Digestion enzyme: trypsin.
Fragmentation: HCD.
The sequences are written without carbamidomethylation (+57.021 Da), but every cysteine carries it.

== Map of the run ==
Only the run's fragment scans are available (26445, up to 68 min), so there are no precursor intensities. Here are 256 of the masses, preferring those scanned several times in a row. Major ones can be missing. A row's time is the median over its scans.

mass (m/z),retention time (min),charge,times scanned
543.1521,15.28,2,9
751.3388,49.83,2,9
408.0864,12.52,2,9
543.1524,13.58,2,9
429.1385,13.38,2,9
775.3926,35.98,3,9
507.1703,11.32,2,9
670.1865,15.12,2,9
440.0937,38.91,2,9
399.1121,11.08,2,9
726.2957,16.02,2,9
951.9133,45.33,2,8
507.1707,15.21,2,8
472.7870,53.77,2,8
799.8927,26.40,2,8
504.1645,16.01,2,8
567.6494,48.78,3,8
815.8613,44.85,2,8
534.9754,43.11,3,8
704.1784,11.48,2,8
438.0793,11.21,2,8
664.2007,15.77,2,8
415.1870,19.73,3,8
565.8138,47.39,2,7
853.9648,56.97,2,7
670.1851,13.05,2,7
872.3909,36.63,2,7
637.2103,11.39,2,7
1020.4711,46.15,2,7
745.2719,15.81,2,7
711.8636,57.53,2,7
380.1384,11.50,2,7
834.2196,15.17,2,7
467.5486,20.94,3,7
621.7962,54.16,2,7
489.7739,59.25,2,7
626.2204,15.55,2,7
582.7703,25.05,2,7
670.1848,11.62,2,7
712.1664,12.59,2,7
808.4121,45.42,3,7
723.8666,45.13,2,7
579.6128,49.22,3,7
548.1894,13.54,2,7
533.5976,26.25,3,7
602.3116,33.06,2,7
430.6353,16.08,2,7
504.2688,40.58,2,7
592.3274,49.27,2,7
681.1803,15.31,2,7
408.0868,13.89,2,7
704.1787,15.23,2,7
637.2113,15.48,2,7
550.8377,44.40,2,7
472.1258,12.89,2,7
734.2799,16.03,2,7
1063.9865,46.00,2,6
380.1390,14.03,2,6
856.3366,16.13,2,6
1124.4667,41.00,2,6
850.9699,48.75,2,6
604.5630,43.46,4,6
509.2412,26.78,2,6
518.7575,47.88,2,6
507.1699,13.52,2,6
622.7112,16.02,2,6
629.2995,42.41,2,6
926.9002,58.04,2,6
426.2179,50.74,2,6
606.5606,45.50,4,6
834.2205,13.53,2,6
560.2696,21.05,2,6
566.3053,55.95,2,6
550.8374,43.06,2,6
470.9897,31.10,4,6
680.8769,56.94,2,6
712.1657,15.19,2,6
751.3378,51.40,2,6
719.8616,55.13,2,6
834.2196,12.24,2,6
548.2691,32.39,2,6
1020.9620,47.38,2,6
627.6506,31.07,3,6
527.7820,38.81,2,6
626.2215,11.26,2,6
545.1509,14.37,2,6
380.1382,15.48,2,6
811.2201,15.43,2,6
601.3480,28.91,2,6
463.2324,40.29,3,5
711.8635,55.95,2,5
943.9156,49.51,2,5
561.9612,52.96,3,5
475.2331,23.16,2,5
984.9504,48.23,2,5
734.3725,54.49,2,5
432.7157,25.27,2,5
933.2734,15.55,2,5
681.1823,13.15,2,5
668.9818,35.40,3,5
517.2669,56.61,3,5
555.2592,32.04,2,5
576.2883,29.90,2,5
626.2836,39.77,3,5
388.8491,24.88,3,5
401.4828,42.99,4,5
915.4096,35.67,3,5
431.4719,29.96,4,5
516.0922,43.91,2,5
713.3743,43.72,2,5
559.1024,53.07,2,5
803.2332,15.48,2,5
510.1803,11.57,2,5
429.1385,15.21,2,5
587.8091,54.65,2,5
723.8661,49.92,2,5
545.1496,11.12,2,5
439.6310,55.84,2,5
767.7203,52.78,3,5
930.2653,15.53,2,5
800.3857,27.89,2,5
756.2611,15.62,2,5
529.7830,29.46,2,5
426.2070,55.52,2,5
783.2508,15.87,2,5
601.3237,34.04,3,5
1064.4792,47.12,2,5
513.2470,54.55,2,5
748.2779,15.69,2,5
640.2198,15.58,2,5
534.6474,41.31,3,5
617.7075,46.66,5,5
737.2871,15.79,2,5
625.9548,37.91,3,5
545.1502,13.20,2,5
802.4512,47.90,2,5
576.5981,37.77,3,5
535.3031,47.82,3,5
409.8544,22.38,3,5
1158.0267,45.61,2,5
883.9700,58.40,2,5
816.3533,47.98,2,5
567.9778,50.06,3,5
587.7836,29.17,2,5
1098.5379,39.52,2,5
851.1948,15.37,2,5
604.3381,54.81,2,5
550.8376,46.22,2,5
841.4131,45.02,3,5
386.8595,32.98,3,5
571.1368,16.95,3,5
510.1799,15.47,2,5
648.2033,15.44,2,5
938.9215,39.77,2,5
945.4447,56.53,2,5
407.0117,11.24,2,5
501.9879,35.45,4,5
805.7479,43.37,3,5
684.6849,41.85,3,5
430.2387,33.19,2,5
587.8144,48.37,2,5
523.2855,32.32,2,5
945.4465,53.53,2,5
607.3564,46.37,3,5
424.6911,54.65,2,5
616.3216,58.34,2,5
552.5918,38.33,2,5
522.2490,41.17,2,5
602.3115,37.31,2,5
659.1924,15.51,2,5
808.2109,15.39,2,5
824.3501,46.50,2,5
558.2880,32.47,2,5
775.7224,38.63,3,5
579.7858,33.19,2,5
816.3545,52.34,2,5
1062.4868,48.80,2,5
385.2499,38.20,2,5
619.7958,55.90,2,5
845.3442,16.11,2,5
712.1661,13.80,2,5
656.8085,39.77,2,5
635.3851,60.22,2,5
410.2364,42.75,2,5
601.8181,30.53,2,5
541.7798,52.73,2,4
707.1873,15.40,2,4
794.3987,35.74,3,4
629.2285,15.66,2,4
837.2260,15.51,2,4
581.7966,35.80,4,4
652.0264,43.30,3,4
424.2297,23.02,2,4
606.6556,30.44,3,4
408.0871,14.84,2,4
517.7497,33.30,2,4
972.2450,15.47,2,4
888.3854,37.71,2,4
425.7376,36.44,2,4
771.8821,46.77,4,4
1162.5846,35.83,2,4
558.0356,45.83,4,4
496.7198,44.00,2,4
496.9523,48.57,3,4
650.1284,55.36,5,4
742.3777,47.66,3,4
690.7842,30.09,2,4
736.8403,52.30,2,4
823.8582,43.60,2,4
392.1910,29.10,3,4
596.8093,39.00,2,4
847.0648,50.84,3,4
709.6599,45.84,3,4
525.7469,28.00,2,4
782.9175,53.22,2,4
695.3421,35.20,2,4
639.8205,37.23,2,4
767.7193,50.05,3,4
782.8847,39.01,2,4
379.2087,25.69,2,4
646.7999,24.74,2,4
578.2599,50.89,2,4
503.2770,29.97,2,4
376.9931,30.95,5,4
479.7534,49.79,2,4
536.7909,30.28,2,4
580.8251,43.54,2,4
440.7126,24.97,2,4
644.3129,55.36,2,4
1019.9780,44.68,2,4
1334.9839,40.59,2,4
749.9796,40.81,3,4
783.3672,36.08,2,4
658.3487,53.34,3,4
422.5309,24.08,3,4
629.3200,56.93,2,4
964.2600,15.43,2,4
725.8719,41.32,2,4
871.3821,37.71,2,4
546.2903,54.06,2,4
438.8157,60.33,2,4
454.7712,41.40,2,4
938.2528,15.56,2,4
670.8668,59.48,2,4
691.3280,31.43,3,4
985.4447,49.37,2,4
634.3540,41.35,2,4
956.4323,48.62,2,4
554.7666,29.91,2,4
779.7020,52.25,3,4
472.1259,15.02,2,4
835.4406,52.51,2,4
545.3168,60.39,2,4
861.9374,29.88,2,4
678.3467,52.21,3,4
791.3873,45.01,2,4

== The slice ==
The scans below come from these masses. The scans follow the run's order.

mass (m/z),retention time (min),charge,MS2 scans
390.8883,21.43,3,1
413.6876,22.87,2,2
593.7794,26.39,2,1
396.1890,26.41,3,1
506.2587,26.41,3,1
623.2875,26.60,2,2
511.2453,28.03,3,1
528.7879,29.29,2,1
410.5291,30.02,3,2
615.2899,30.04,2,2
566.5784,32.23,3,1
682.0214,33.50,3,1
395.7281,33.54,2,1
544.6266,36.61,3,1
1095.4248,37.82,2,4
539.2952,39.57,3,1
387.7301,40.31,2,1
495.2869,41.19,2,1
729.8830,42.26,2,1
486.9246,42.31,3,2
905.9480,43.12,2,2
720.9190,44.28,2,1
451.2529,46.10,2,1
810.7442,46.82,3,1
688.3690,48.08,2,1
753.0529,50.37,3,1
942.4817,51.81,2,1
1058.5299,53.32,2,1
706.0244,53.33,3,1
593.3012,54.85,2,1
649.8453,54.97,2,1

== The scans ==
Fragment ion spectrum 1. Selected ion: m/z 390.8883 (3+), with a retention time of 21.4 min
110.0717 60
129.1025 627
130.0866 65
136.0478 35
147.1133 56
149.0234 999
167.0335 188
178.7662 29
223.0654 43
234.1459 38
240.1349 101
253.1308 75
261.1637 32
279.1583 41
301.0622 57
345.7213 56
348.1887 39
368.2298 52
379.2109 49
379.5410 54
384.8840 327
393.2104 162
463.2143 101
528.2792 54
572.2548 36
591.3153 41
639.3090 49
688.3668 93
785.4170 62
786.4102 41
Putative peptide: EKKPPKDNSK, 99%
Assignments: 147.1133 y1 | 234.1459 y2 | 348.1887 y3 | 463.2143 y4 | 591.3153 y5 | 688.3668 y6 | 785.4170 y7 | 393.2104 y7++ | 129.1025 y1-H2O | 130.0866 y1-NH3 | 240.1349 b2-H2O | 368.2298 b3-H2O | 345.7213 b6-H2O++ | 384.8840 parent-H2O+++ | 639.3090 int. PPKDNS

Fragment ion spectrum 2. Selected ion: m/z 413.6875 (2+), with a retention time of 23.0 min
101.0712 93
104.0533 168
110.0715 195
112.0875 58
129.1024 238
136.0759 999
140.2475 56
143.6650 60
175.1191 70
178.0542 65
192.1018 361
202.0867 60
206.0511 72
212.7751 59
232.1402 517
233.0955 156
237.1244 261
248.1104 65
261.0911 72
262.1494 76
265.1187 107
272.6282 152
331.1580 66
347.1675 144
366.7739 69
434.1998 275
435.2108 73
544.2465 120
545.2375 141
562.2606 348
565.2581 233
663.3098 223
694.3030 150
Putative peptide: YTQSN(+0.98)GR, 99%
Assignments: 175.1191 y1 | 232.1402 y2 | 347.1675 y3 | 434.1998 y4 | 562.2606 y5 | 663.3098 y6 | 265.1187 b2 | 544.2465 y5-H2O | 545.2375 y5-NH3 | 272.6282 y5-H2O++ | 237.1244 a2 | 101.0712 immonium Q | 112.0875 immonium R-NH3 | 136.0759 immonium Y

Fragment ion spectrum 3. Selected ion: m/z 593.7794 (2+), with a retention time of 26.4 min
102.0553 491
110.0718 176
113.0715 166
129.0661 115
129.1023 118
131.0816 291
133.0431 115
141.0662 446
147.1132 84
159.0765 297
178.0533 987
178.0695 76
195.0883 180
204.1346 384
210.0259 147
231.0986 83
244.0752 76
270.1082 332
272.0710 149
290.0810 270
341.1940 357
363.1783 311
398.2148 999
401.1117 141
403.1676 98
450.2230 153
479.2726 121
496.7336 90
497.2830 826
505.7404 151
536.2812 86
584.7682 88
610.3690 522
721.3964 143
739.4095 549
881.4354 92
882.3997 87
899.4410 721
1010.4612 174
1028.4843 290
Putative peptide: GTECEIVGHGK, 99%
Assignments: 147.1132 y1 | 204.1346 y2 | 341.1940 y3 | 398.2148 y4 | 497.2830 y5 | 610.3690 y6 | 739.4095 y7 | 899.4410 y8 | 450.2230 y8++ | 1028.4843 y9 | 159.0765 b2 | 129.1023 y1-H2O | 721.3964 y7-H2O | 881.4354 y8-H2O | 505.7404 y9-H2O++ | 141.0662 b2-H2O | 270.1082 b3-H2O | 131.0816 a2 | 195.0883 int. GH | 231.0986 int. TE | 272.0710 int. EC-H2O | 290.0810 int. EC | 403.1676 int. CEI | 102.0553 immonium E | 110.0718 immonium H | 133.0431 immonium C(cam)

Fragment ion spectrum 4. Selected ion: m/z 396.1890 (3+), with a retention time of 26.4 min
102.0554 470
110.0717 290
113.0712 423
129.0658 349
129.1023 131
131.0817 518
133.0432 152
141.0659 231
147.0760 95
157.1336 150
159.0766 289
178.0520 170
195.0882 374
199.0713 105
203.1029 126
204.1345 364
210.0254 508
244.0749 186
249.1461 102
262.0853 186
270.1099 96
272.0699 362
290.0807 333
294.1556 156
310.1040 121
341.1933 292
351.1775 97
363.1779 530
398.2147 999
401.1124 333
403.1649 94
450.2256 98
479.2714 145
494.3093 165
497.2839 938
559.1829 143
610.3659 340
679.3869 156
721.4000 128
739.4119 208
Same neutral mass as scan 3, in a different charge state and at about the same time. Shared peaks include scan 3's b2, y2, y3, y4, y5, y6, y7 and y8++.
Putative peptide: GTECEIVGHGK, 99%
Assignments: 204.1345 y2 | 341.1933 y3 | 398.2147 y4 | 497.2839 y5 | 249.1461 y5++ | 610.3659 y6 | 739.4119 y7 | 450.2256 y8++ | 159.0766 b2 | 129.1023 y1-H2O | 721.4000 y7-H2O | 141.0659 b2-H2O | 270.1099 b3-H2O | 559.1829 b5-H2O | 131.0817 a2 | 195.0882 int. GH | 262.0853 int. EC-CO | 272.0699 int. EC-H2O | 290.0807 int. EC | 294.1556 int. VGH | 351.1775 int. VGHG | 403.1649 int. CEI | 102.0554 immonium E | 110.0717 immonium H | 133.0432 immonium C(cam)

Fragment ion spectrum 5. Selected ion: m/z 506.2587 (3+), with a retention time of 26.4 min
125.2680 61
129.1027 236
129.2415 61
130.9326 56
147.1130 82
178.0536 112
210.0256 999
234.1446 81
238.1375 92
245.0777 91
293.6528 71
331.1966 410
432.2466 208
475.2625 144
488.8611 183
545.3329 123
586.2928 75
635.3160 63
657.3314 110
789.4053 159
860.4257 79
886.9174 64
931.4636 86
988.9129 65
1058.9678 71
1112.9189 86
Putative peptide: SKGNAQAADEITPSK, 99%
Assignments: 147.1130 y1 | 234.1446 y2 | 331.1966 y3 | 432.2466 y4 | 545.3329 y5 | 789.4053 y7 | 860.4257 y8 | 931.4636 y9 | 586.2928 b6 | 293.6528 b6++ | 657.3314 b7 | 129.1027 y1-H2O

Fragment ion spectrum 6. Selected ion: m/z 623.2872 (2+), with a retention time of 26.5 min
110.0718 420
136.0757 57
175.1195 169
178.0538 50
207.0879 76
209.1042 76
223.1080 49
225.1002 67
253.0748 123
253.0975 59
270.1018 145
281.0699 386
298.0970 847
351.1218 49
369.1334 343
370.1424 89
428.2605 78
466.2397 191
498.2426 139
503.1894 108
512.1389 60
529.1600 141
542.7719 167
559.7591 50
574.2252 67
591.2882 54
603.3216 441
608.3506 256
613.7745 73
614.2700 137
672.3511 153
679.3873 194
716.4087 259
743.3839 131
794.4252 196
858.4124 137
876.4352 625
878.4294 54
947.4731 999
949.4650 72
Putative peptide: YSHDAPM(+15.99)PVGR, 98%
Assignments: 175.1195 y1 | 428.2605 y4 | 672.3511 y6 | 743.3839 y7 | 858.4124 y8 | 498.2426 y9++ | 503.1894 b4 | 574.2252 b5 | 608.3506 y6-CH4SO | 679.3873 y7-CH4SO | 466.2397 y9-CH4SO++ | 223.1080 a2 | 591.2882 parent-CH4SO++ | 110.0718 immonium H | 136.0757 immonium Y
Another precursor seems to contribute: CHACIGGTNVR (2+), giving 298.0970 b2 | 369.1334 b3 | 603.3216 y6 | 716.4087 y7 | 876.4352 y8 | 947.4731 y9

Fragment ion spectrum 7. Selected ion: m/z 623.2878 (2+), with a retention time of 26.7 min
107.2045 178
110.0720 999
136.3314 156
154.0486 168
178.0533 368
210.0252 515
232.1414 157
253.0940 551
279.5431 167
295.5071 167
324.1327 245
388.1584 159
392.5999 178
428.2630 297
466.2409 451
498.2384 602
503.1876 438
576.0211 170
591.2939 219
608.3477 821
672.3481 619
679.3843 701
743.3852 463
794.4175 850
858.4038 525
Same precursor as scan 6 and at about the same time. The peaks in common include that scan's b4, y4, y6, y7, y8 and y9++.
Putative peptide: YSHDAPM(+15.99)PVGR, 99%
Assignments: 232.1414 y2 | 428.2630 y4 | 672.3481 y6 | 743.3852 y7 | 858.4038 y8 | 498.2384 y9++ | 388.1584 b3 | 503.1876 b4 | 608.3477 y6-CH4SO | 679.3843 y7-CH4SO | 794.4175 y8-CH4SO | 466.2409 y9-CH4SO++ | 253.0940 int. HD | 110.0720 immonium H

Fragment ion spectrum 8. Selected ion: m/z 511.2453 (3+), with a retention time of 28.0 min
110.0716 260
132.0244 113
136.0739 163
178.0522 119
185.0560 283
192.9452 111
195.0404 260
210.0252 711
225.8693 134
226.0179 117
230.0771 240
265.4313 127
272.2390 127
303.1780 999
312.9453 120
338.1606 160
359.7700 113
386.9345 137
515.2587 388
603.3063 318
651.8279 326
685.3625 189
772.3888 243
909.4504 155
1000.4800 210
Putative peptide: DNPPAQHSGLPDQR, 99%
Assignments: 303.1780 y2 | 515.2587 y4 | 685.3625 y6 | 772.3888 y7 | 909.4504 y8 | 603.3063 y11++ | 651.8279 y12++ | 230.0771 b2 | 110.0716 immonium H

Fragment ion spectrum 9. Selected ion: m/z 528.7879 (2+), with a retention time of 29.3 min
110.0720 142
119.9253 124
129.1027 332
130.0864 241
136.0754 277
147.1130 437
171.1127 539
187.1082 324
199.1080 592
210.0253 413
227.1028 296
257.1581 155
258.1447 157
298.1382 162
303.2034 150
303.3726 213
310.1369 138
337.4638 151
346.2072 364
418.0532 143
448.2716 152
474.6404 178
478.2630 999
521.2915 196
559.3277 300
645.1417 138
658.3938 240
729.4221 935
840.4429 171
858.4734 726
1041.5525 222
Putative peptide: TPEAVNVAQK, 99%
Assignments: 147.1130 y1 | 346.2072 y3 | 559.3277 y5 | 658.3938 y6 | 729.4221 y7 | 858.4734 y8 | 478.2630 y9++ | 199.1080 b2 | 129.1027 y1-H2O | 130.0864 y1-NH3 | 258.1447 y2-NH3 | 840.4429 y8-H2O | 310.1369 b3-H2O | 171.1127 a2 | 227.1028 int. PE | 298.1382 int. PEA

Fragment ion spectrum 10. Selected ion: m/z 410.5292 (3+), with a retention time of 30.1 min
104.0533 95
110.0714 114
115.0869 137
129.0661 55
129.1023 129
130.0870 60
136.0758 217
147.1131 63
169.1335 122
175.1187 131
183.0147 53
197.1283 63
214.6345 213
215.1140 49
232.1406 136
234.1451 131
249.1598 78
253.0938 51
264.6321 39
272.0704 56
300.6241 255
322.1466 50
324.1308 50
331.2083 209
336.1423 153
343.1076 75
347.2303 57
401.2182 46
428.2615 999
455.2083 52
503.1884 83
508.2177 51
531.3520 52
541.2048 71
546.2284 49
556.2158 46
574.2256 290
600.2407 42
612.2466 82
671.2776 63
Compared with scan 6, this peptide measures about 15.99 Da lighter. Shared peaks include that scan's b4, b5, y1 and y4.
Putative peptide: YSHDAPMPVGR, 99%
Assignments: 175.1187 y1 | 232.1406 y2 | 331.2083 y3 | 428.2615 y4 | 214.6345 y4++ | 503.1884 b4 | 574.2256 b5 | 671.2776 b6 | 336.1423 b6++ | 215.1140 y2-NH3 | 556.2158 b5-H2O | 546.2284 a5 | 169.1335 int. PV-CO | 197.1283 int. PV | 253.0938 int. HD | 324.1308 int. HDA | 104.0533 immonium M | 110.0714 immonium H | 136.0758 immonium Y

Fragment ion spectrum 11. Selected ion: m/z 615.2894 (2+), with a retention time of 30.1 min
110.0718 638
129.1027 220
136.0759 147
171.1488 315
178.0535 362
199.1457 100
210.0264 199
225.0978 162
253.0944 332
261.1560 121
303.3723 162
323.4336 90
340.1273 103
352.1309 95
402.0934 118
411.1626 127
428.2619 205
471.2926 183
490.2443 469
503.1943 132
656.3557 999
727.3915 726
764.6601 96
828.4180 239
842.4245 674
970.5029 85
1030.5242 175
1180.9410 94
Compared with scan 6, this peptide measures about 16.00 Da lighter. The peaks in common include that scan's b4 and y4. Shifted by that mass, divided by the ion's charge: scan 6's y6 to 656.3557, y7 to 727.3915, y8 to 842.4245, y9++ to 490.2443.
Putative peptide: YSHDAPMPVGR, 99%
Assignments: 428.2619 y4 | 656.3557 y6 | 727.3915 y7 | 842.4245 y8 | 490.2443 y9++ | 503.1943 b4 | 225.0978 int. SH | 253.0944 int. HD | 340.1273 int. SHD | 411.1626 int. SHDA | 110.0718 immonium H | 136.0759 immonium Y

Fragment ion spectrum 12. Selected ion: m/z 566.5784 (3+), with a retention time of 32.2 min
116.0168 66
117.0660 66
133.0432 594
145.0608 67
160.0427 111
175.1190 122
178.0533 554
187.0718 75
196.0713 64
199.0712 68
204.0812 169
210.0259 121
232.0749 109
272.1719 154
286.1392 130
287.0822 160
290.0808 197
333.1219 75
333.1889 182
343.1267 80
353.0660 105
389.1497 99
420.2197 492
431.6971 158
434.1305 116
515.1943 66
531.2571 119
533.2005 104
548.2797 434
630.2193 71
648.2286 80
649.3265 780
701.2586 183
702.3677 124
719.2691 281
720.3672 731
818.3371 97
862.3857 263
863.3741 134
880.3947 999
Putative peptide: GSCEVDAVCATQSGTR, 99%
Assignments: 175.1190 y1 | 333.1889 y3 | 420.2197 y4 | 548.2797 y5 | 649.3265 y6 | 720.3672 y7 | 880.3947 y8 | 145.0608 b2 | 434.1305 b4 | 533.2005 b5 | 648.2286 b6 | 719.2691 b7 | 818.3371 b8 | 531.2571 y5-NH3 | 862.3857 y8-H2O | 863.3741 y8-NH3 | 431.6971 y8-H2O++ | 287.0822 b3-H2O | 515.1943 b5-H2O | 630.2193 b6-H2O | 701.2586 b7-H2O | 117.0660 a2 | 187.0718 int. DA | 204.0812 int. CA-CO | 232.0749 int. CA | 286.1392 int. VDA | 290.0808 int. CE | 333.1219 int. CAT | 389.1497 int. CEV | 133.0432 immonium C(cam)

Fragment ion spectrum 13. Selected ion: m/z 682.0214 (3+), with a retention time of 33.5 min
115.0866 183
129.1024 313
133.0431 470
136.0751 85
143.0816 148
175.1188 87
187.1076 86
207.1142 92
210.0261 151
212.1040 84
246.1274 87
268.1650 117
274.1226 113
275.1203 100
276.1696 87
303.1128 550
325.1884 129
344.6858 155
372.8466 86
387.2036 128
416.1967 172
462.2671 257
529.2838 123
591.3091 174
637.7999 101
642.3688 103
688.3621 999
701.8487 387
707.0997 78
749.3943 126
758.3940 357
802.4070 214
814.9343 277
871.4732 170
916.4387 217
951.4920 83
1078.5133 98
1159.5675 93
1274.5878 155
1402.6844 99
Putative peptide: AACLLIKDDKNNPESVTR, 99%
Assignments: 175.1188 y1 | 276.1696 y2 | 462.2671 y4 | 591.3091 y5 | 688.3621 y6 | 344.6858 y6++ | 802.4070 y7 | 916.4387 y8 | 1159.5675 y10 | 1274.5878 y11 | 637.7999 y11++ | 1402.6844 y12 | 701.8487 y12++ | 758.3940 y13++ | 814.9343 y14++ | 871.4732 y15++ | 951.4920 y16++ | 143.0816 b2 | 303.1128 b3 | 416.1967 b4 | 529.2838 b5 | 642.3688 b6 | 749.3943 y13-H2O++ | 115.0866 a2 | 275.1203 a3 | 187.1076 int. SV | 212.1040 int. NP | 246.1274 int. CL-CO | 274.1226 int. CL | 387.2036 int. CLL | 133.0431 immonium C(cam)

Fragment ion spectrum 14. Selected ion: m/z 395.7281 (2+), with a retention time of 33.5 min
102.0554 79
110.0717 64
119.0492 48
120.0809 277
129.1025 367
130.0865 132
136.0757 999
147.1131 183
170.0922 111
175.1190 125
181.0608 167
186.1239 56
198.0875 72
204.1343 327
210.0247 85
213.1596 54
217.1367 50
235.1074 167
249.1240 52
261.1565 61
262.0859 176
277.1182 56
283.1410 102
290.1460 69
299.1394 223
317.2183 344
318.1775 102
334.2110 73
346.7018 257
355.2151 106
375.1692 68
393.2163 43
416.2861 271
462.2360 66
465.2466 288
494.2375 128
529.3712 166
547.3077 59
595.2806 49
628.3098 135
Putative peptide: NM(+15.99)LVLGK, 99%
Assignments: 147.1131 y1 | 204.1343 y2 | 317.2183 y3 | 416.2861 y4 | 529.3712 y5 | 262.0859 b2 | 375.1692 b3 | 129.1025 y1-H2O | 130.0865 y1-NH3 | 186.1239 y2-H2O | 198.0875 b2-CH4SO

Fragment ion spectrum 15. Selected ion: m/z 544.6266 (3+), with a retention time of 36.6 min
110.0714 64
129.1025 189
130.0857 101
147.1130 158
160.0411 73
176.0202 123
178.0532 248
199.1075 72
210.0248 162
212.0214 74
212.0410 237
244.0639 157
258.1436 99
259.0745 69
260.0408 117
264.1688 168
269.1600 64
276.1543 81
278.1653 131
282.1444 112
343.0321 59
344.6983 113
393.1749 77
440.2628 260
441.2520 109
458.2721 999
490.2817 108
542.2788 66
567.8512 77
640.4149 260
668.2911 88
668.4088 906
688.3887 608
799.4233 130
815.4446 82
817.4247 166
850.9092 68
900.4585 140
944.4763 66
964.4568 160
Putative peptide: RITSPLM(+15.99)EPTTIEK, 99%
Assignments: 147.1130 y1 | 276.1543 y2 | 490.2817 y4 | 688.3887 y6 | 344.6983 y6++ | 817.4247 y7 | 964.4568 y8 | 458.2721 b4 | 278.1653 b5++ | 668.4088 b6 | 815.4446 b7 | 944.4763 b8 | 129.1025 y1-H2O | 130.0857 y1-NH3 | 258.1436 y2-H2O | 799.4233 y7-H2O | 440.2628 b4-H2O | 441.2520 b4-NH3 | 269.1600 b5-H2O++ | 640.4149 a6 | 199.1075 int. PT | 542.2788 int. PTTIE

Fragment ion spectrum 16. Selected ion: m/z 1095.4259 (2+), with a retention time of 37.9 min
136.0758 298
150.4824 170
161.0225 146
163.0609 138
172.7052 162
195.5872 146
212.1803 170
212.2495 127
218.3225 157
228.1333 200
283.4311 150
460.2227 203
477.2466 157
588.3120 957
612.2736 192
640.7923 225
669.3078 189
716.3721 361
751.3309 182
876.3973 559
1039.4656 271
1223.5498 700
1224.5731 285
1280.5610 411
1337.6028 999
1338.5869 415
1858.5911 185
Putative peptide: unidentified

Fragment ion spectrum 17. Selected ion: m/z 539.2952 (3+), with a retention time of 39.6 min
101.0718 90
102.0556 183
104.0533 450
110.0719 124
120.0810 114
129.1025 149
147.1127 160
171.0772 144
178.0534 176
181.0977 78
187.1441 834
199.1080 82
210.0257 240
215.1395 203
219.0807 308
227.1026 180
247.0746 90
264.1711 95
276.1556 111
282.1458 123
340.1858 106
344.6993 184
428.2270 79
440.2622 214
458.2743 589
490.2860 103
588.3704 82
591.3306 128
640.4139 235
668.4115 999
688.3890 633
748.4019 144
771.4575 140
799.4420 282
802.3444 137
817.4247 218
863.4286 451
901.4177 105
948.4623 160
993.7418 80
Against scan 15, this peptide measures about 15.99 Da lighter. Shared peaks include scan 15's b4, b6, y1, y2, y4, y6, y6++ and y7. Shifted by that mass: that scan's b7 to 799.4420, y8 to 948.4623.
Putative peptide: RITSPLMEPTTIEK, 99%
Assignments: 147.1127 y1 | 276.1556 y2 | 490.2860 y4 | 591.3306 y5 | 688.3890 y6 | 344.6993 y6++ | 817.4247 y7 | 948.4623 y8 | 458.2743 b4 | 668.4115 b6 | 799.4420 b7 | 129.1025 y1-H2O | 440.2622 b4-H2O | 640.4139 a6 | 771.4575 a7 | 181.0977 int. PT-H2O | 187.1441 int. IT-CO | 199.1080 int. PT | 215.1395 int. IT | 227.1026 int. EP | 102.0556 immonium E | 104.0533 immonium M

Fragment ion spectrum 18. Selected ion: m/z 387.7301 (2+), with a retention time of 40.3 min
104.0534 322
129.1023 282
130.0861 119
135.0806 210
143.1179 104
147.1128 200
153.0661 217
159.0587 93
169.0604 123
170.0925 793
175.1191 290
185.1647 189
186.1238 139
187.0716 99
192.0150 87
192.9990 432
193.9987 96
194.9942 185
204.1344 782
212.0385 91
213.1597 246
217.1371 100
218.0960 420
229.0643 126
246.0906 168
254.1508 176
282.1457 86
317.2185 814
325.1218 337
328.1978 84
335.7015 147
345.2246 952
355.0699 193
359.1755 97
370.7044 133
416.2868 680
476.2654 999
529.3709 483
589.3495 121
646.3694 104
Compared with scan 14, the neutral mass is about 16.00 Da lighter. Shared peaks include that scan's y1, y2, y3, y4 and y5. Shifted by that mass: that scan's b2 to 246.0906, b3 to 359.1755.
Putative peptide: NMLVLGK, 99%
Assignments: 147.1128 y1 | 204.1344 y2 | 317.2185 y3 | 416.2868 y4 | 529.3709 y5 | 246.0906 b2 | 359.1755 b3 | 129.1023 y1-H2O | 130.0861 y1-NH3 | 186.1238 y2-H2O | 229.0643 b2-NH3 | 218.0960 a2 | 104.0534 immonium M

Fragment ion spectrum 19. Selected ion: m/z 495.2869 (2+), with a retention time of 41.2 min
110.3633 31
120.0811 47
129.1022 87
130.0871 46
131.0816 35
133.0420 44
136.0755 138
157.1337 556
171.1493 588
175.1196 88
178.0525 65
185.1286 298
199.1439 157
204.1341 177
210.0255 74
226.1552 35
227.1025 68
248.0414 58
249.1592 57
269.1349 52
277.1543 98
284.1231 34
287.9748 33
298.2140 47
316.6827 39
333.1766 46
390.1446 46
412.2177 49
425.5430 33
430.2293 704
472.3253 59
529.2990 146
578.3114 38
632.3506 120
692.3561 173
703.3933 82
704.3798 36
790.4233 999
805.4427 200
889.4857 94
Putative peptide: AILYVPEGK, 99%
Assignments: 204.1341 y2 | 333.1766 y3 | 430.2293 y4 | 529.2990 y5 | 692.3561 y6 | 805.4427 y7 | 185.1286 b2 | 298.2140 b3 | 129.1022 y1-H2O | 130.0871 y1-NH3 | 412.2177 y4-H2O | 157.1337 a2 | 227.1025 int. PE | 249.1592 int. LY-CO | 277.1543 int. LY | 284.1231 int. PEG | 136.0755 immonium Y

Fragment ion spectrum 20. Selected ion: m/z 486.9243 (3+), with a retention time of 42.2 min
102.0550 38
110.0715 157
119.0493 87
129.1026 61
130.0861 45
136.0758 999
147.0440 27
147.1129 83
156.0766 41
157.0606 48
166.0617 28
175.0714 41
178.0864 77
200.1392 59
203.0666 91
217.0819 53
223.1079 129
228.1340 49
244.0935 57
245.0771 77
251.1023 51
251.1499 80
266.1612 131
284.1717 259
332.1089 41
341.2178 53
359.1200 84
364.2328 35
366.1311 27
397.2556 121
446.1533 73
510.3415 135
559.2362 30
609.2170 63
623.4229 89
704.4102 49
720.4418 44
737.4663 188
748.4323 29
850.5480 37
Putative peptide: YSDENINLLIHK, 99%
Assignments: 147.1129 y1 | 284.1717 y2 | 397.2556 y3 | 510.3415 y4 | 623.4229 y5 | 737.4663 y6 | 850.5480 y7 | 251.1023 b2 | 366.1311 b3 | 609.2170 b5 | 129.1026 y1-H2O | 130.0861 y1-NH3 | 266.1612 y2-H2O | 720.4418 y6-NH3 | 223.1079 a2 | 175.0714 int. SD-CO | 200.1392 int. NI-CO | 203.0666 int. SD | 217.0819 int. DE-CO | 228.1340 int. NI | 244.0935 int. EN | 245.0771 int. DE | 251.1499 int. IH | 332.1089 int. SDE | 341.2178 int. INL | 359.1200 int. DEN | 364.2328 int. LIH | 446.1533 int. SDEN | 102.0550 immonium E | 110.0715 immonium H | 136.0758 immonium Y

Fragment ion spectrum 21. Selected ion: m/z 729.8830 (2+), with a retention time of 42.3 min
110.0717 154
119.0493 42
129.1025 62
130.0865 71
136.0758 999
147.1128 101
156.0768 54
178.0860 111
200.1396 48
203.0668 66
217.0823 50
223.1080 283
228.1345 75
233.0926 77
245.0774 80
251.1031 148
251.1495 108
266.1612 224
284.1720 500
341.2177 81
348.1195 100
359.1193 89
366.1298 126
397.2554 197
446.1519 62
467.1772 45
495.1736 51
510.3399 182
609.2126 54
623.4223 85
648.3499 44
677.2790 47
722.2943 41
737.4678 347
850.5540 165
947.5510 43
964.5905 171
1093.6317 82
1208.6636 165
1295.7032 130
The same neutral mass as scan 20, in a different charge state and at about the same time. The peaks in common include that scan's b5, y1, y2, y3, y4, y5, y6 and y7.
Putative peptide: YSDENINLLIHK, 99%
Assignments: 147.1128 y1 | 284.1720 y2 | 397.2554 y3 | 510.3399 y4 | 623.4223 y5 | 737.4678 y6 | 850.5540 y7 | 964.5905 y8 | 1093.6317 y9 | 1208.6636 y10 | 1295.7032 y11 | 648.3499 y11++ | 251.1031 b2 | 366.1298 b3 | 495.1736 b4 | 609.2126 b5 | 722.2943 b6 | 129.1025 y1-H2O | 130.0865 y1-NH3 | 266.1612 y2-H2O | 233.0926 b2-H2O | 348.1195 b3-H2O | 223.1080 a2 | 467.1772 a4 | 200.1396 int. NI-CO | 203.0668 int. SD | 217.0823 int. DE-CO | 228.1345 int. NI | 245.0774 int. DE | 251.1495 int. IH | 341.2177 int. INL | 359.1193 int. DEN | 446.1519 int. SDEN | 110.0717 immonium H | 136.0758 immonium Y

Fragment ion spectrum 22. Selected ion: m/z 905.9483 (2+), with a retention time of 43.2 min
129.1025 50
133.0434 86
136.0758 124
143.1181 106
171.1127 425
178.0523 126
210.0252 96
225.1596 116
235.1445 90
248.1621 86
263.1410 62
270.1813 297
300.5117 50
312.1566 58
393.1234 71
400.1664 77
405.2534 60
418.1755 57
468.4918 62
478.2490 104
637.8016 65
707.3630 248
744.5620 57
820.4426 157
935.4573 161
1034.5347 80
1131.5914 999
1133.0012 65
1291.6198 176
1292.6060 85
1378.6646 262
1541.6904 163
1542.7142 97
Putative peptide: VAVYSCPVDITQTETK, 99%
Assignments: 248.1621 y2 | 478.2490 y4 | 707.3630 y6 | 820.4426 y7 | 935.4573 y8 | 1034.5347 y9 | 1131.5914 y10 | 1291.6198 y11 | 1378.6646 y12 | 1541.6904 y13 | 171.1127 b2 | 270.1813 b3 | 129.1025 y1-H2O | 637.8016 y11-NH3++ | 143.1181 a2 | 235.1445 int. VY-CO | 263.1410 int. VY | 312.1566 int. PVD | 133.0434 immonium C(cam) | 136.0758 immonium Y

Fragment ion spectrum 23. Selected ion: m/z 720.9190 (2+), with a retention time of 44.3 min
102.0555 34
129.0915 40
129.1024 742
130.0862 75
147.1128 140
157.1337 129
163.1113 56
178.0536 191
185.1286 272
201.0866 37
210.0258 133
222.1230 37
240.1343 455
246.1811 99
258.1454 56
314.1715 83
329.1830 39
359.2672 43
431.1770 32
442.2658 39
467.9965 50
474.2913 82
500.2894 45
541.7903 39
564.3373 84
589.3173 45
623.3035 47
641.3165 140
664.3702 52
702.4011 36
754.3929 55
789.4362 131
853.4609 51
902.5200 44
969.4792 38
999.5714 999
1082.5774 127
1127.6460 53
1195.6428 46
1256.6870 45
Putative peptide: IAEKPLSIDDIVK, 99%
Assignments: 147.1128 y1 | 246.1811 y2 | 359.2672 y3 | 474.2913 y4 | 589.3173 y5 | 702.4011 y6 | 789.4362 y7 | 902.5200 y8 | 999.5714 y9 | 500.2894 y9++ | 564.3373 y10++ | 664.3702 y12++ | 185.1286 b2 | 314.1715 b3 | 442.2658 b4 | 1082.5774 b10 | 541.7903 b10++ | 129.1024 y1-H2O | 130.0862 y1-NH3 | 157.1337 a2 | 201.0866 int. AE | 240.1343 int. EK-H2O | 258.1454 int. EK | 329.1830 int. AEK | 431.1770 int. SIDD | 641.3165 int. PLSIDD | 102.0555 immonium E

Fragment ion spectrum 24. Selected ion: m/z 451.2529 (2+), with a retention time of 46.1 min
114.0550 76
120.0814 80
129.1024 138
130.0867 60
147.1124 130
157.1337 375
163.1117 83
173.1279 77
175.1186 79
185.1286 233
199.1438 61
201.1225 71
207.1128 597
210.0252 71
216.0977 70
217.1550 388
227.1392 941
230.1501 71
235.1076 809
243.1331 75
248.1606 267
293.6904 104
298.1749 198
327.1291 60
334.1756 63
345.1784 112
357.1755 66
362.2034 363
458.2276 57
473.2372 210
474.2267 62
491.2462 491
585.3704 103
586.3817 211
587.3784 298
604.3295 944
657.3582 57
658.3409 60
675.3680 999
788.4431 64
Putative peptide: (+42.01)-ALAIENTK, 99%
Assignments: 147.1124 y1 | 248.1606 y2 | 362.2034 y3 | 491.2462 y4 | 604.3295 y5 | 675.3680 y6 | 114.0550 b1 | 227.1392 b2 | 298.1749 b3 | 129.1024 y1-H2O | 130.0867 y1-NH3 | 230.1501 y2-H2O | 345.1784 y3-NH3 | 473.2372 y4-H2O | 657.3582 y6-H2O | 658.3409 y6-NH3 | 199.1438 a2 | 157.1337 int. LA-CO | 185.1286 int. LA | 216.0977 int. NT | 243.1331 int. IE | 357.1755 int. IEN | 458.2276 int. IENT

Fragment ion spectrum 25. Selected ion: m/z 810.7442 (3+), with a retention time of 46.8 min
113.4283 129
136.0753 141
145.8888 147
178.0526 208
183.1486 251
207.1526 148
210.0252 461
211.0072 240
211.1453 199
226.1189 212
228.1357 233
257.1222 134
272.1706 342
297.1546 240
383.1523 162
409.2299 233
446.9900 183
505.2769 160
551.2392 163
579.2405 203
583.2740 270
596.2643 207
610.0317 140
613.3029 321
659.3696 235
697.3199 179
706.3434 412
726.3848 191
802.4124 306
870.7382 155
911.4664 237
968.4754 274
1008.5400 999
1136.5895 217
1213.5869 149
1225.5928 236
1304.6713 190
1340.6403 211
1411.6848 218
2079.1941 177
Putative peptide: NLENAAIPDSTPAGAPSLKPDGPPT, 90%
Assignments: 583.2740 y6 | 911.4664 y9 | 1008.5400 y10 | 1136.5895 y12 | 1304.6713 y14 | 228.1357 b2 | 613.3029 b6 | 726.3848 b7 | 596.2643 b6-NH3 | 226.1189 int. PAG | 297.1546 int. PAGA

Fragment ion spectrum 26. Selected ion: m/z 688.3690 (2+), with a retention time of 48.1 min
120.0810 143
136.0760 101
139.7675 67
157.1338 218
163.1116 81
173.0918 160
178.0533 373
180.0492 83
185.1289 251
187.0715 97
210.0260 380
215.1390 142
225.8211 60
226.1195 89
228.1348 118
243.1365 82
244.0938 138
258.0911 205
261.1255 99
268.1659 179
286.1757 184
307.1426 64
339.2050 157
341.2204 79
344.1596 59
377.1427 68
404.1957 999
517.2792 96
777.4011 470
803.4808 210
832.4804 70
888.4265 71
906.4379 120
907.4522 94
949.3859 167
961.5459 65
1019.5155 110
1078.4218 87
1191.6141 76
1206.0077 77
Putative peptide: LATALEPYLPCK, 99%
Assignments: 307.1426 y2 | 404.1957 y3 | 517.2792 y4 | 777.4011 y6 | 906.4379 y7 | 1019.5155 y8 | 1191.6141 y10 | 185.1289 b2 | 286.1757 b3 | 888.4265 y7-H2O | 268.1659 b3-H2O | 339.2050 b4-H2O | 157.1338 a2 | 173.0918 int. AT | 258.0911 int. PC | 261.1255 int. PY | 136.0760 immonium Y

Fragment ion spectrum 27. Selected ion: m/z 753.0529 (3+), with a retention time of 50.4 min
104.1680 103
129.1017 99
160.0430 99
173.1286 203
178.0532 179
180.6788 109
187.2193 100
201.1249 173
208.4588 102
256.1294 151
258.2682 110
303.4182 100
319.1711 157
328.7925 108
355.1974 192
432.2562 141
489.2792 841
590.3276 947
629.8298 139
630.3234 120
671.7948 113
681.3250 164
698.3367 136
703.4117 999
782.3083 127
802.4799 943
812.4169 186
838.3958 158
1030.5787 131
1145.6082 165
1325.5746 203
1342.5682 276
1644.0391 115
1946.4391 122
Putative peptide: PSAVTN(+0.98)GARGAEDDIVLTGLSGR, 90%
Assignments: 319.1711 y3 | 432.2562 y4 | 489.2792 y5 | 590.3276 y6 | 703.4117 y7 | 802.4799 y8 | 1030.5787 y10 | 1145.6082 y11 | 256.1294 b3 | 355.1974 b4 | 1342.5682 b14 | 671.7948 b14++ | 681.3250 b8-H2O | 838.3958 b9-NH3 | 1325.5746 b14-NH3 | 173.1286 int. VT-CO | 201.1249 int. VT

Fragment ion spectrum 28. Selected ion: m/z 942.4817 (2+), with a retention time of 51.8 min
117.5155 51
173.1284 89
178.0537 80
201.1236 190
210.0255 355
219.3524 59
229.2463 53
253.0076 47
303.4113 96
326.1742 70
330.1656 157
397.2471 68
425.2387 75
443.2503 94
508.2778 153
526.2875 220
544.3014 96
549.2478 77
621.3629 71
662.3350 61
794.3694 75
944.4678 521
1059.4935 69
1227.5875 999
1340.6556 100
Putative peptide: TVELTLPADPANLDSEAK, 50%; TVEITLPADPANLDSEAK, 50%
Assignments for the first candidate: 549.2478 y5 | 662.3350 y6 | 944.4678 y9 | 1059.4935 y10 | 1227.5875 y12 | 1340.6556 y13 | 201.1236 b2 | 330.1656 b3 | 443.2503 b4 | 544.3014 b5 | 425.2387 b4-H2O | 526.2875 b5-H2O | 173.1284 a2

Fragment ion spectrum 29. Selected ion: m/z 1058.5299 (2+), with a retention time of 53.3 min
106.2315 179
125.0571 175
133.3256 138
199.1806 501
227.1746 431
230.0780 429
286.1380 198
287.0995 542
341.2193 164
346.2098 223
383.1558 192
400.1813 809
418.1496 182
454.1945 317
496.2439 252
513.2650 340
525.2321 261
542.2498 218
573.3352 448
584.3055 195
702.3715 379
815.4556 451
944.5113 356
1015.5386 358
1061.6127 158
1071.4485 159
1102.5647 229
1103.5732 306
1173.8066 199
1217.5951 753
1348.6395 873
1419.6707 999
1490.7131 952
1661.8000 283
Putative peptide: IINDGLAAMDSAELENLQAK, 99%
Assignments: 346.2098 y3 | 573.3352 y5 | 702.3715 y6 | 815.4556 y7 | 944.5113 y8 | 1015.5386 y9 | 1102.5647 y10 | 1217.5951 y11 | 1348.6395 y12 | 1419.6707 y13 | 1490.7131 y14 | 227.1746 b2 | 341.2193 b3 | 513.2650 b5 | 496.2439 b5-NH3 | 199.1806 a2 | 230.0780 int. ND | 286.1380 int. DGL | 287.0995 int. NDG | 400.1813 int. INDG | 1103.5732 y10 M+1

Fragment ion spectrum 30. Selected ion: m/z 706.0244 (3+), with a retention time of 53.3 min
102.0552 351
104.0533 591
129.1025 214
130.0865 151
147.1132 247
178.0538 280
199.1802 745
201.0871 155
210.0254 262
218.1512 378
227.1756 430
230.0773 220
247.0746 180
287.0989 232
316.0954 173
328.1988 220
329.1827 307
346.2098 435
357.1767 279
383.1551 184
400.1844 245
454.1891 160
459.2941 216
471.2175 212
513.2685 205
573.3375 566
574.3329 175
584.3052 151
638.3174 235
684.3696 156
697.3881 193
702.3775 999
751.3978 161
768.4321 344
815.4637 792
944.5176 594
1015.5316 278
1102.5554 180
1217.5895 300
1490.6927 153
Same neutral mass as scan 29, in a different charge state and at about the same time. The peaks in common include that scan's b5, y3, y5, y6, y7, y8, y9 and y11.
Putative peptide: IINDGLAAMDSAELENLQAK, 99%
Assignments: 147.1132 y1 | 218.1512 y2 | 346.2098 y3 | 459.2941 y4 | 573.3375 y5 | 702.3775 y6 | 815.4637 y7 | 944.5176 y8 | 1015.5316 y9 | 1217.5895 y11 | 227.1756 b2 | 513.2685 b5 | 697.3881 b7 | 768.4321 b8 | 129.1025 y1-H2O | 130.0865 y1-NH3 | 328.1988 y3-H2O | 329.1827 y3-NH3 | 684.3696 y6-H2O | 751.3978 b8-NH3 | 199.1802 a2 | 201.0871 int. AE | 230.0773 int. ND | 247.0746 int. MD | 287.0989 int. NDG | 357.1767 int. LEN | 400.1844 int. INDG | 102.0552 immonium E | 104.0533 immonium M

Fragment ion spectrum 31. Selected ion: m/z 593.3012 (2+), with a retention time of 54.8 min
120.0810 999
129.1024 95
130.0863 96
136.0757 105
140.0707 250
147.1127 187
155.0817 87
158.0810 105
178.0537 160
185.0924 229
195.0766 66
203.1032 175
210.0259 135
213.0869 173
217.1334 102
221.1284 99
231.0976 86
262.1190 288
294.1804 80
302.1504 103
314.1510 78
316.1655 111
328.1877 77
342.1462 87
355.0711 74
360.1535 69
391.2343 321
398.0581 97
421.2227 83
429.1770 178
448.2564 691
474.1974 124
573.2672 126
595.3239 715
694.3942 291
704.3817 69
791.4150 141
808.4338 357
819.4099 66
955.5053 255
Putative peptide: ETFNVFGPFK, 99%
Assignments: 147.1127 y1 | 294.1804 y2 | 391.2343 y3 | 448.2564 y4 | 595.3239 y5 | 694.3942 y6 | 808.4338 y7 | 955.5053 y8 | 231.0976 b2 | 129.1024 y1-H2O | 130.0863 y1-NH3 | 791.4150 y7-NH3 | 213.0869 b2-H2O | 360.1535 b3-H2O | 474.1974 b4-H2O | 573.2672 b5-H2O | 203.1032 a2 | 155.0817 int. GP | 262.1190 int. FN | 302.1504 int. FGP | 120.0810 immonium F

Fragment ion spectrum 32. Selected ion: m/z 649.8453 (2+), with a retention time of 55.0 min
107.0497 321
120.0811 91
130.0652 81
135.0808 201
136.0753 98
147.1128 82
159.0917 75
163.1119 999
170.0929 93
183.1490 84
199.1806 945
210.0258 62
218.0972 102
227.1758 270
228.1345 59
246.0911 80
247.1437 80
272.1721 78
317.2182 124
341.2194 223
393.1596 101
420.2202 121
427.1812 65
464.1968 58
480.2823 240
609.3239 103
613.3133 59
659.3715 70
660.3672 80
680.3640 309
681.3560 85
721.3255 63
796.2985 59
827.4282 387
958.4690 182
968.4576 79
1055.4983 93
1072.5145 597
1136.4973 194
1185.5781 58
Putative peptide: LINMFAEYGIK, 99%
Assignments: 147.1128 y1 | 317.2182 y3 | 480.2823 y4 | 609.3239 y5 | 680.3640 y6 | 827.4282 y7 | 958.4690 y8 | 1072.5145 y9 | 227.1758 b2 | 341.2194 b3 | 199.1806 a2 | 218.0972 int. NM-CO | 228.1345 int. IN | 246.0911 int. NM | 393.1596 int. NMF | 464.1968 int. NMFA | 120.0811 immonium F | 136.0753 immonium Y

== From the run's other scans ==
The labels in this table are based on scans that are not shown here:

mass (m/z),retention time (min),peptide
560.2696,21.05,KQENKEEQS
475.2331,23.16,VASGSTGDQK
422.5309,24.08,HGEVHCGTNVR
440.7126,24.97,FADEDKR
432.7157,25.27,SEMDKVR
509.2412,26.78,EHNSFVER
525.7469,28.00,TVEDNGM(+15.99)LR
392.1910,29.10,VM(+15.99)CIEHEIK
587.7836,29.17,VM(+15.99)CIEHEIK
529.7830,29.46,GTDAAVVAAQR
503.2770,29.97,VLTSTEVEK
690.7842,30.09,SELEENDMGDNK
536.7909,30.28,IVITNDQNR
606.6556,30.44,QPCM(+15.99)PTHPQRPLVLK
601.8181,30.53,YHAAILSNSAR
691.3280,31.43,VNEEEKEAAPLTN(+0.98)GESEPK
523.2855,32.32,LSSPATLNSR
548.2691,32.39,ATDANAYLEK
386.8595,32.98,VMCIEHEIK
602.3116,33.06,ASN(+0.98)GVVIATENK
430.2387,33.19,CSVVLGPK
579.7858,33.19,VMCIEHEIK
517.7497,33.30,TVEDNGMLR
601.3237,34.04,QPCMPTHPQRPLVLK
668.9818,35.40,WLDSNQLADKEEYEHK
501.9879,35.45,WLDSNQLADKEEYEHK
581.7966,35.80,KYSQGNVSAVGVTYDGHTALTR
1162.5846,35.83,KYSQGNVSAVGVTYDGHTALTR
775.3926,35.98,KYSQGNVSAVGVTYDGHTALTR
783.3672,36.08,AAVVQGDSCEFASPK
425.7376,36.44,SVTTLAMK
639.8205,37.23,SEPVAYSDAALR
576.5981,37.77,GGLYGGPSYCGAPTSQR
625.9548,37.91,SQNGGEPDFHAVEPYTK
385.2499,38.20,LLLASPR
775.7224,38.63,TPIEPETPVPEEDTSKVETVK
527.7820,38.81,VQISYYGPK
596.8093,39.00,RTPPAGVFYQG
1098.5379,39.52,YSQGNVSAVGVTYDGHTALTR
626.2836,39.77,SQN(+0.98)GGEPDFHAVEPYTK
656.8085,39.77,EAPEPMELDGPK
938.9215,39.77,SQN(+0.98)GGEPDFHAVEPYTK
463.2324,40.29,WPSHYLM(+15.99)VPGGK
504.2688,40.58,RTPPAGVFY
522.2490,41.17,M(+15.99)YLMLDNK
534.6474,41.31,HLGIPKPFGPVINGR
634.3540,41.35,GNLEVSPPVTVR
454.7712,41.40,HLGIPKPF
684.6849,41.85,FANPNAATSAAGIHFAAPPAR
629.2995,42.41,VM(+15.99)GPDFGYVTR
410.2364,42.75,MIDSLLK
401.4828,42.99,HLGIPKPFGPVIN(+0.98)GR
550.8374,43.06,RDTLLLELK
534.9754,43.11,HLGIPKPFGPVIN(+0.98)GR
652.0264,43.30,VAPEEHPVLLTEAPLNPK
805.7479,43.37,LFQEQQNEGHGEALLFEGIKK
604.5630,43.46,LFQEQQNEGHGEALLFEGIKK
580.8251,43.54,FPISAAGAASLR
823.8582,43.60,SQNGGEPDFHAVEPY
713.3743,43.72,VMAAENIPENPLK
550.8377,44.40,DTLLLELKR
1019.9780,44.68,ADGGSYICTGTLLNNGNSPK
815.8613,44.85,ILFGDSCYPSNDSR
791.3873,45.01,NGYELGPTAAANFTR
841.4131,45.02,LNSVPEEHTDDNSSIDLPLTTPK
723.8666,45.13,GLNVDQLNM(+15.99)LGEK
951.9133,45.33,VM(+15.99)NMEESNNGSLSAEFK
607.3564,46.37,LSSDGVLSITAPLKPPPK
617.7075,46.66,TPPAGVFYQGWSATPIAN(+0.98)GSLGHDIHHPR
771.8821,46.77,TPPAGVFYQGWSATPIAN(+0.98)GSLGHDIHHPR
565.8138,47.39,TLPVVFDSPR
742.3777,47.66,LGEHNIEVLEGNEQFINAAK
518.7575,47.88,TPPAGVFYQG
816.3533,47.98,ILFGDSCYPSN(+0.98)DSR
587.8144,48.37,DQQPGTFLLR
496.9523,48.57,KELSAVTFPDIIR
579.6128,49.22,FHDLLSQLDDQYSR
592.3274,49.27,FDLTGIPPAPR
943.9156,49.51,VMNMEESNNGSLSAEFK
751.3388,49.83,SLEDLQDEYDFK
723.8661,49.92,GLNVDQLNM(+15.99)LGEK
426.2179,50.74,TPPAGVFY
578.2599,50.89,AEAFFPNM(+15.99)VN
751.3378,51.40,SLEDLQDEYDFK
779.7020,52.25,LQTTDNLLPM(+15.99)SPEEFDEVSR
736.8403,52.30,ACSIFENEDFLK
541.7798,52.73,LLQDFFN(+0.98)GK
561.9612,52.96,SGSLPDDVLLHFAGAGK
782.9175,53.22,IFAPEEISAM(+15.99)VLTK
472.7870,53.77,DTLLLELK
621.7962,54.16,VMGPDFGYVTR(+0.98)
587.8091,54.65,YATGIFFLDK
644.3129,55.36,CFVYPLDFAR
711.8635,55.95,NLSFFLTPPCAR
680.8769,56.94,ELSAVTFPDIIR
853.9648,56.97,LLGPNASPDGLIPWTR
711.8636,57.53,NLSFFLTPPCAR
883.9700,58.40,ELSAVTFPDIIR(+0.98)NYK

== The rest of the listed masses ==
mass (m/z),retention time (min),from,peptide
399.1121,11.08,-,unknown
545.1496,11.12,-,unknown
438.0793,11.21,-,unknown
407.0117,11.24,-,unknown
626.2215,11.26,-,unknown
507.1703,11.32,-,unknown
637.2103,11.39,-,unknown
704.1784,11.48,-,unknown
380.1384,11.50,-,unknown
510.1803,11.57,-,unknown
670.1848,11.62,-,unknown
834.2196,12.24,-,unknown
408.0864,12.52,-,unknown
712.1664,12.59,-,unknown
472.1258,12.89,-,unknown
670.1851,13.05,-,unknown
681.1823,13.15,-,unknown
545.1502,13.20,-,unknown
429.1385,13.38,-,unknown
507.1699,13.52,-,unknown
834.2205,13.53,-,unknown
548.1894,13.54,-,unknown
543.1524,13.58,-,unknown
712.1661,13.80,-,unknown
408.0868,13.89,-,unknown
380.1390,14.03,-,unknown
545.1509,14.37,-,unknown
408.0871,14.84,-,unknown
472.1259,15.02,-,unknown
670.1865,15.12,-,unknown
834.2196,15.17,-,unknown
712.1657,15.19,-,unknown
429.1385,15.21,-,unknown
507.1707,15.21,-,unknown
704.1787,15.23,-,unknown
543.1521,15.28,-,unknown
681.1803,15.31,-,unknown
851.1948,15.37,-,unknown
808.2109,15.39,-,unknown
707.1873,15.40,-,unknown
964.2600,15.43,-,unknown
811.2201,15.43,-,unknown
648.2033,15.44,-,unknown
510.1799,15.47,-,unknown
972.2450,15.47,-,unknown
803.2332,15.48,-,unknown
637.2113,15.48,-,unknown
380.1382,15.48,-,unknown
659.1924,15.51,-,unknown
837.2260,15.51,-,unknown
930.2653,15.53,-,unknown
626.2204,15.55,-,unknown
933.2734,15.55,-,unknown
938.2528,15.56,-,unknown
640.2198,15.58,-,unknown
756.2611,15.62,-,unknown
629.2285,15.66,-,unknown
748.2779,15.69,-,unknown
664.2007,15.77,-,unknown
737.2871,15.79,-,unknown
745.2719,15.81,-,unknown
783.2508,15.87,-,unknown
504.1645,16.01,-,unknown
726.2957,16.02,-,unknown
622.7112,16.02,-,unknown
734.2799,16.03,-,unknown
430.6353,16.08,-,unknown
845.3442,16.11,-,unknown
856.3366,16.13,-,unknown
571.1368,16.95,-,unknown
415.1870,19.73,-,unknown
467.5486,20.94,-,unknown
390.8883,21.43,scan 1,EKKPPKDNSK
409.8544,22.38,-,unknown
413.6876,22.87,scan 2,YTQSN(+0.98)GR
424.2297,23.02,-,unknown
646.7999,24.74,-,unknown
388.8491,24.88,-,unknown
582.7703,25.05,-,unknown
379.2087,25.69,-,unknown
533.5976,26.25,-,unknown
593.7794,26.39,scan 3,GTECEIVGHGK
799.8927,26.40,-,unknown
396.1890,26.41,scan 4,GTECEIVGHGK
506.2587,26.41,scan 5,SKGNAQAADEITPSK
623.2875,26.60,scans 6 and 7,YSHDAPM(+15.99)PVGR
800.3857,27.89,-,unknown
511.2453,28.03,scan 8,DNPPAQHSGLPDQR
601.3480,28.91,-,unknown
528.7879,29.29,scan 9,TPEAVNVAQK
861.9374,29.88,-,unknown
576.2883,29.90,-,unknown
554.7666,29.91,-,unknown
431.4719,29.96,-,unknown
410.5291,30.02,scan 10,YSHDAPMPVGR
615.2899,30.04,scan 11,YSHDAPMPVGR
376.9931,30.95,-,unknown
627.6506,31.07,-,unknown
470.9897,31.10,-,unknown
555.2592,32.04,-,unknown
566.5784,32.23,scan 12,GSCEVDAVCATQSGTR
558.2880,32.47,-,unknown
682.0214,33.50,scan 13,AACLLIKDDKNNPESVTR
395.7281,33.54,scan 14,NM(+15.99)LVLGK
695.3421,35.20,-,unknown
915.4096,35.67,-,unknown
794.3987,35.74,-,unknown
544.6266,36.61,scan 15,RITSPLM(+15.99)EPTTIEK
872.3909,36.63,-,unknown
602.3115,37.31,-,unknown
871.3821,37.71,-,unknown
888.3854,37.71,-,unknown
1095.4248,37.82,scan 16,unknown
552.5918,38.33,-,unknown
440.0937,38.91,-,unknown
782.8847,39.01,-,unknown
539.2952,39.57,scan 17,RITSPLMEPTTIEK
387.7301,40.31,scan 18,NMLVLGK
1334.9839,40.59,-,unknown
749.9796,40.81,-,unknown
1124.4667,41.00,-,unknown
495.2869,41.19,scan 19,AILYVPEGK
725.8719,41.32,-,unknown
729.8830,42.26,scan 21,YSDENINLLIHK
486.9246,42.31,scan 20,YSDENINLLIHK
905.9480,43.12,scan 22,VAVYSCPVDITQTETK
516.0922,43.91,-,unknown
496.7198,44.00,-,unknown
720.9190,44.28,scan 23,IAEKPLSIDDIVK
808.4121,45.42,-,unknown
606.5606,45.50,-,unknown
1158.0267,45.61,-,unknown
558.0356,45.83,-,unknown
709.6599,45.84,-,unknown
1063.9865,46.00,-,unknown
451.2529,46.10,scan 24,(+42.01)-ALAIENTK
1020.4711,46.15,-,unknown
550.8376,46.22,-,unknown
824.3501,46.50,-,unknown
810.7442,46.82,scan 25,NLENAAIPDSTPAGAPSLKPDGPPT
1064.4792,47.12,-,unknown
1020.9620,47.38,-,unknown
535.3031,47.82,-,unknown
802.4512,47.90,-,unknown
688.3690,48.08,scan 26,LATALEPYLPCK
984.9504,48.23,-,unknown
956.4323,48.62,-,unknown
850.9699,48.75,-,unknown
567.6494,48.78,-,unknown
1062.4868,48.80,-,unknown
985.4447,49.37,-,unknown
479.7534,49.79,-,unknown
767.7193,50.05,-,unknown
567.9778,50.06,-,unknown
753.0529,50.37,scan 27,PSAVTN(+0.98)GARGAEDDIVLTGLSGR
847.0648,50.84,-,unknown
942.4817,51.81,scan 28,TVELTLPADPANLDSEAK (I or L uncertain)
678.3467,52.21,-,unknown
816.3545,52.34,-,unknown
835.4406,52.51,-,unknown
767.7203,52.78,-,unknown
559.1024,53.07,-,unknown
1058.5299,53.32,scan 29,IINDGLAAMDSAELENLQAK
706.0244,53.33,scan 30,IINDGLAAMDSAELENLQAK
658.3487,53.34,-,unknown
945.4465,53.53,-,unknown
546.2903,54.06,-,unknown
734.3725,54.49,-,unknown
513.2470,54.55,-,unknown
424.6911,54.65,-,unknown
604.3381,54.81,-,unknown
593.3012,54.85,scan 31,ETFNVFGPFK
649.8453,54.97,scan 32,LINMFAEYGIK
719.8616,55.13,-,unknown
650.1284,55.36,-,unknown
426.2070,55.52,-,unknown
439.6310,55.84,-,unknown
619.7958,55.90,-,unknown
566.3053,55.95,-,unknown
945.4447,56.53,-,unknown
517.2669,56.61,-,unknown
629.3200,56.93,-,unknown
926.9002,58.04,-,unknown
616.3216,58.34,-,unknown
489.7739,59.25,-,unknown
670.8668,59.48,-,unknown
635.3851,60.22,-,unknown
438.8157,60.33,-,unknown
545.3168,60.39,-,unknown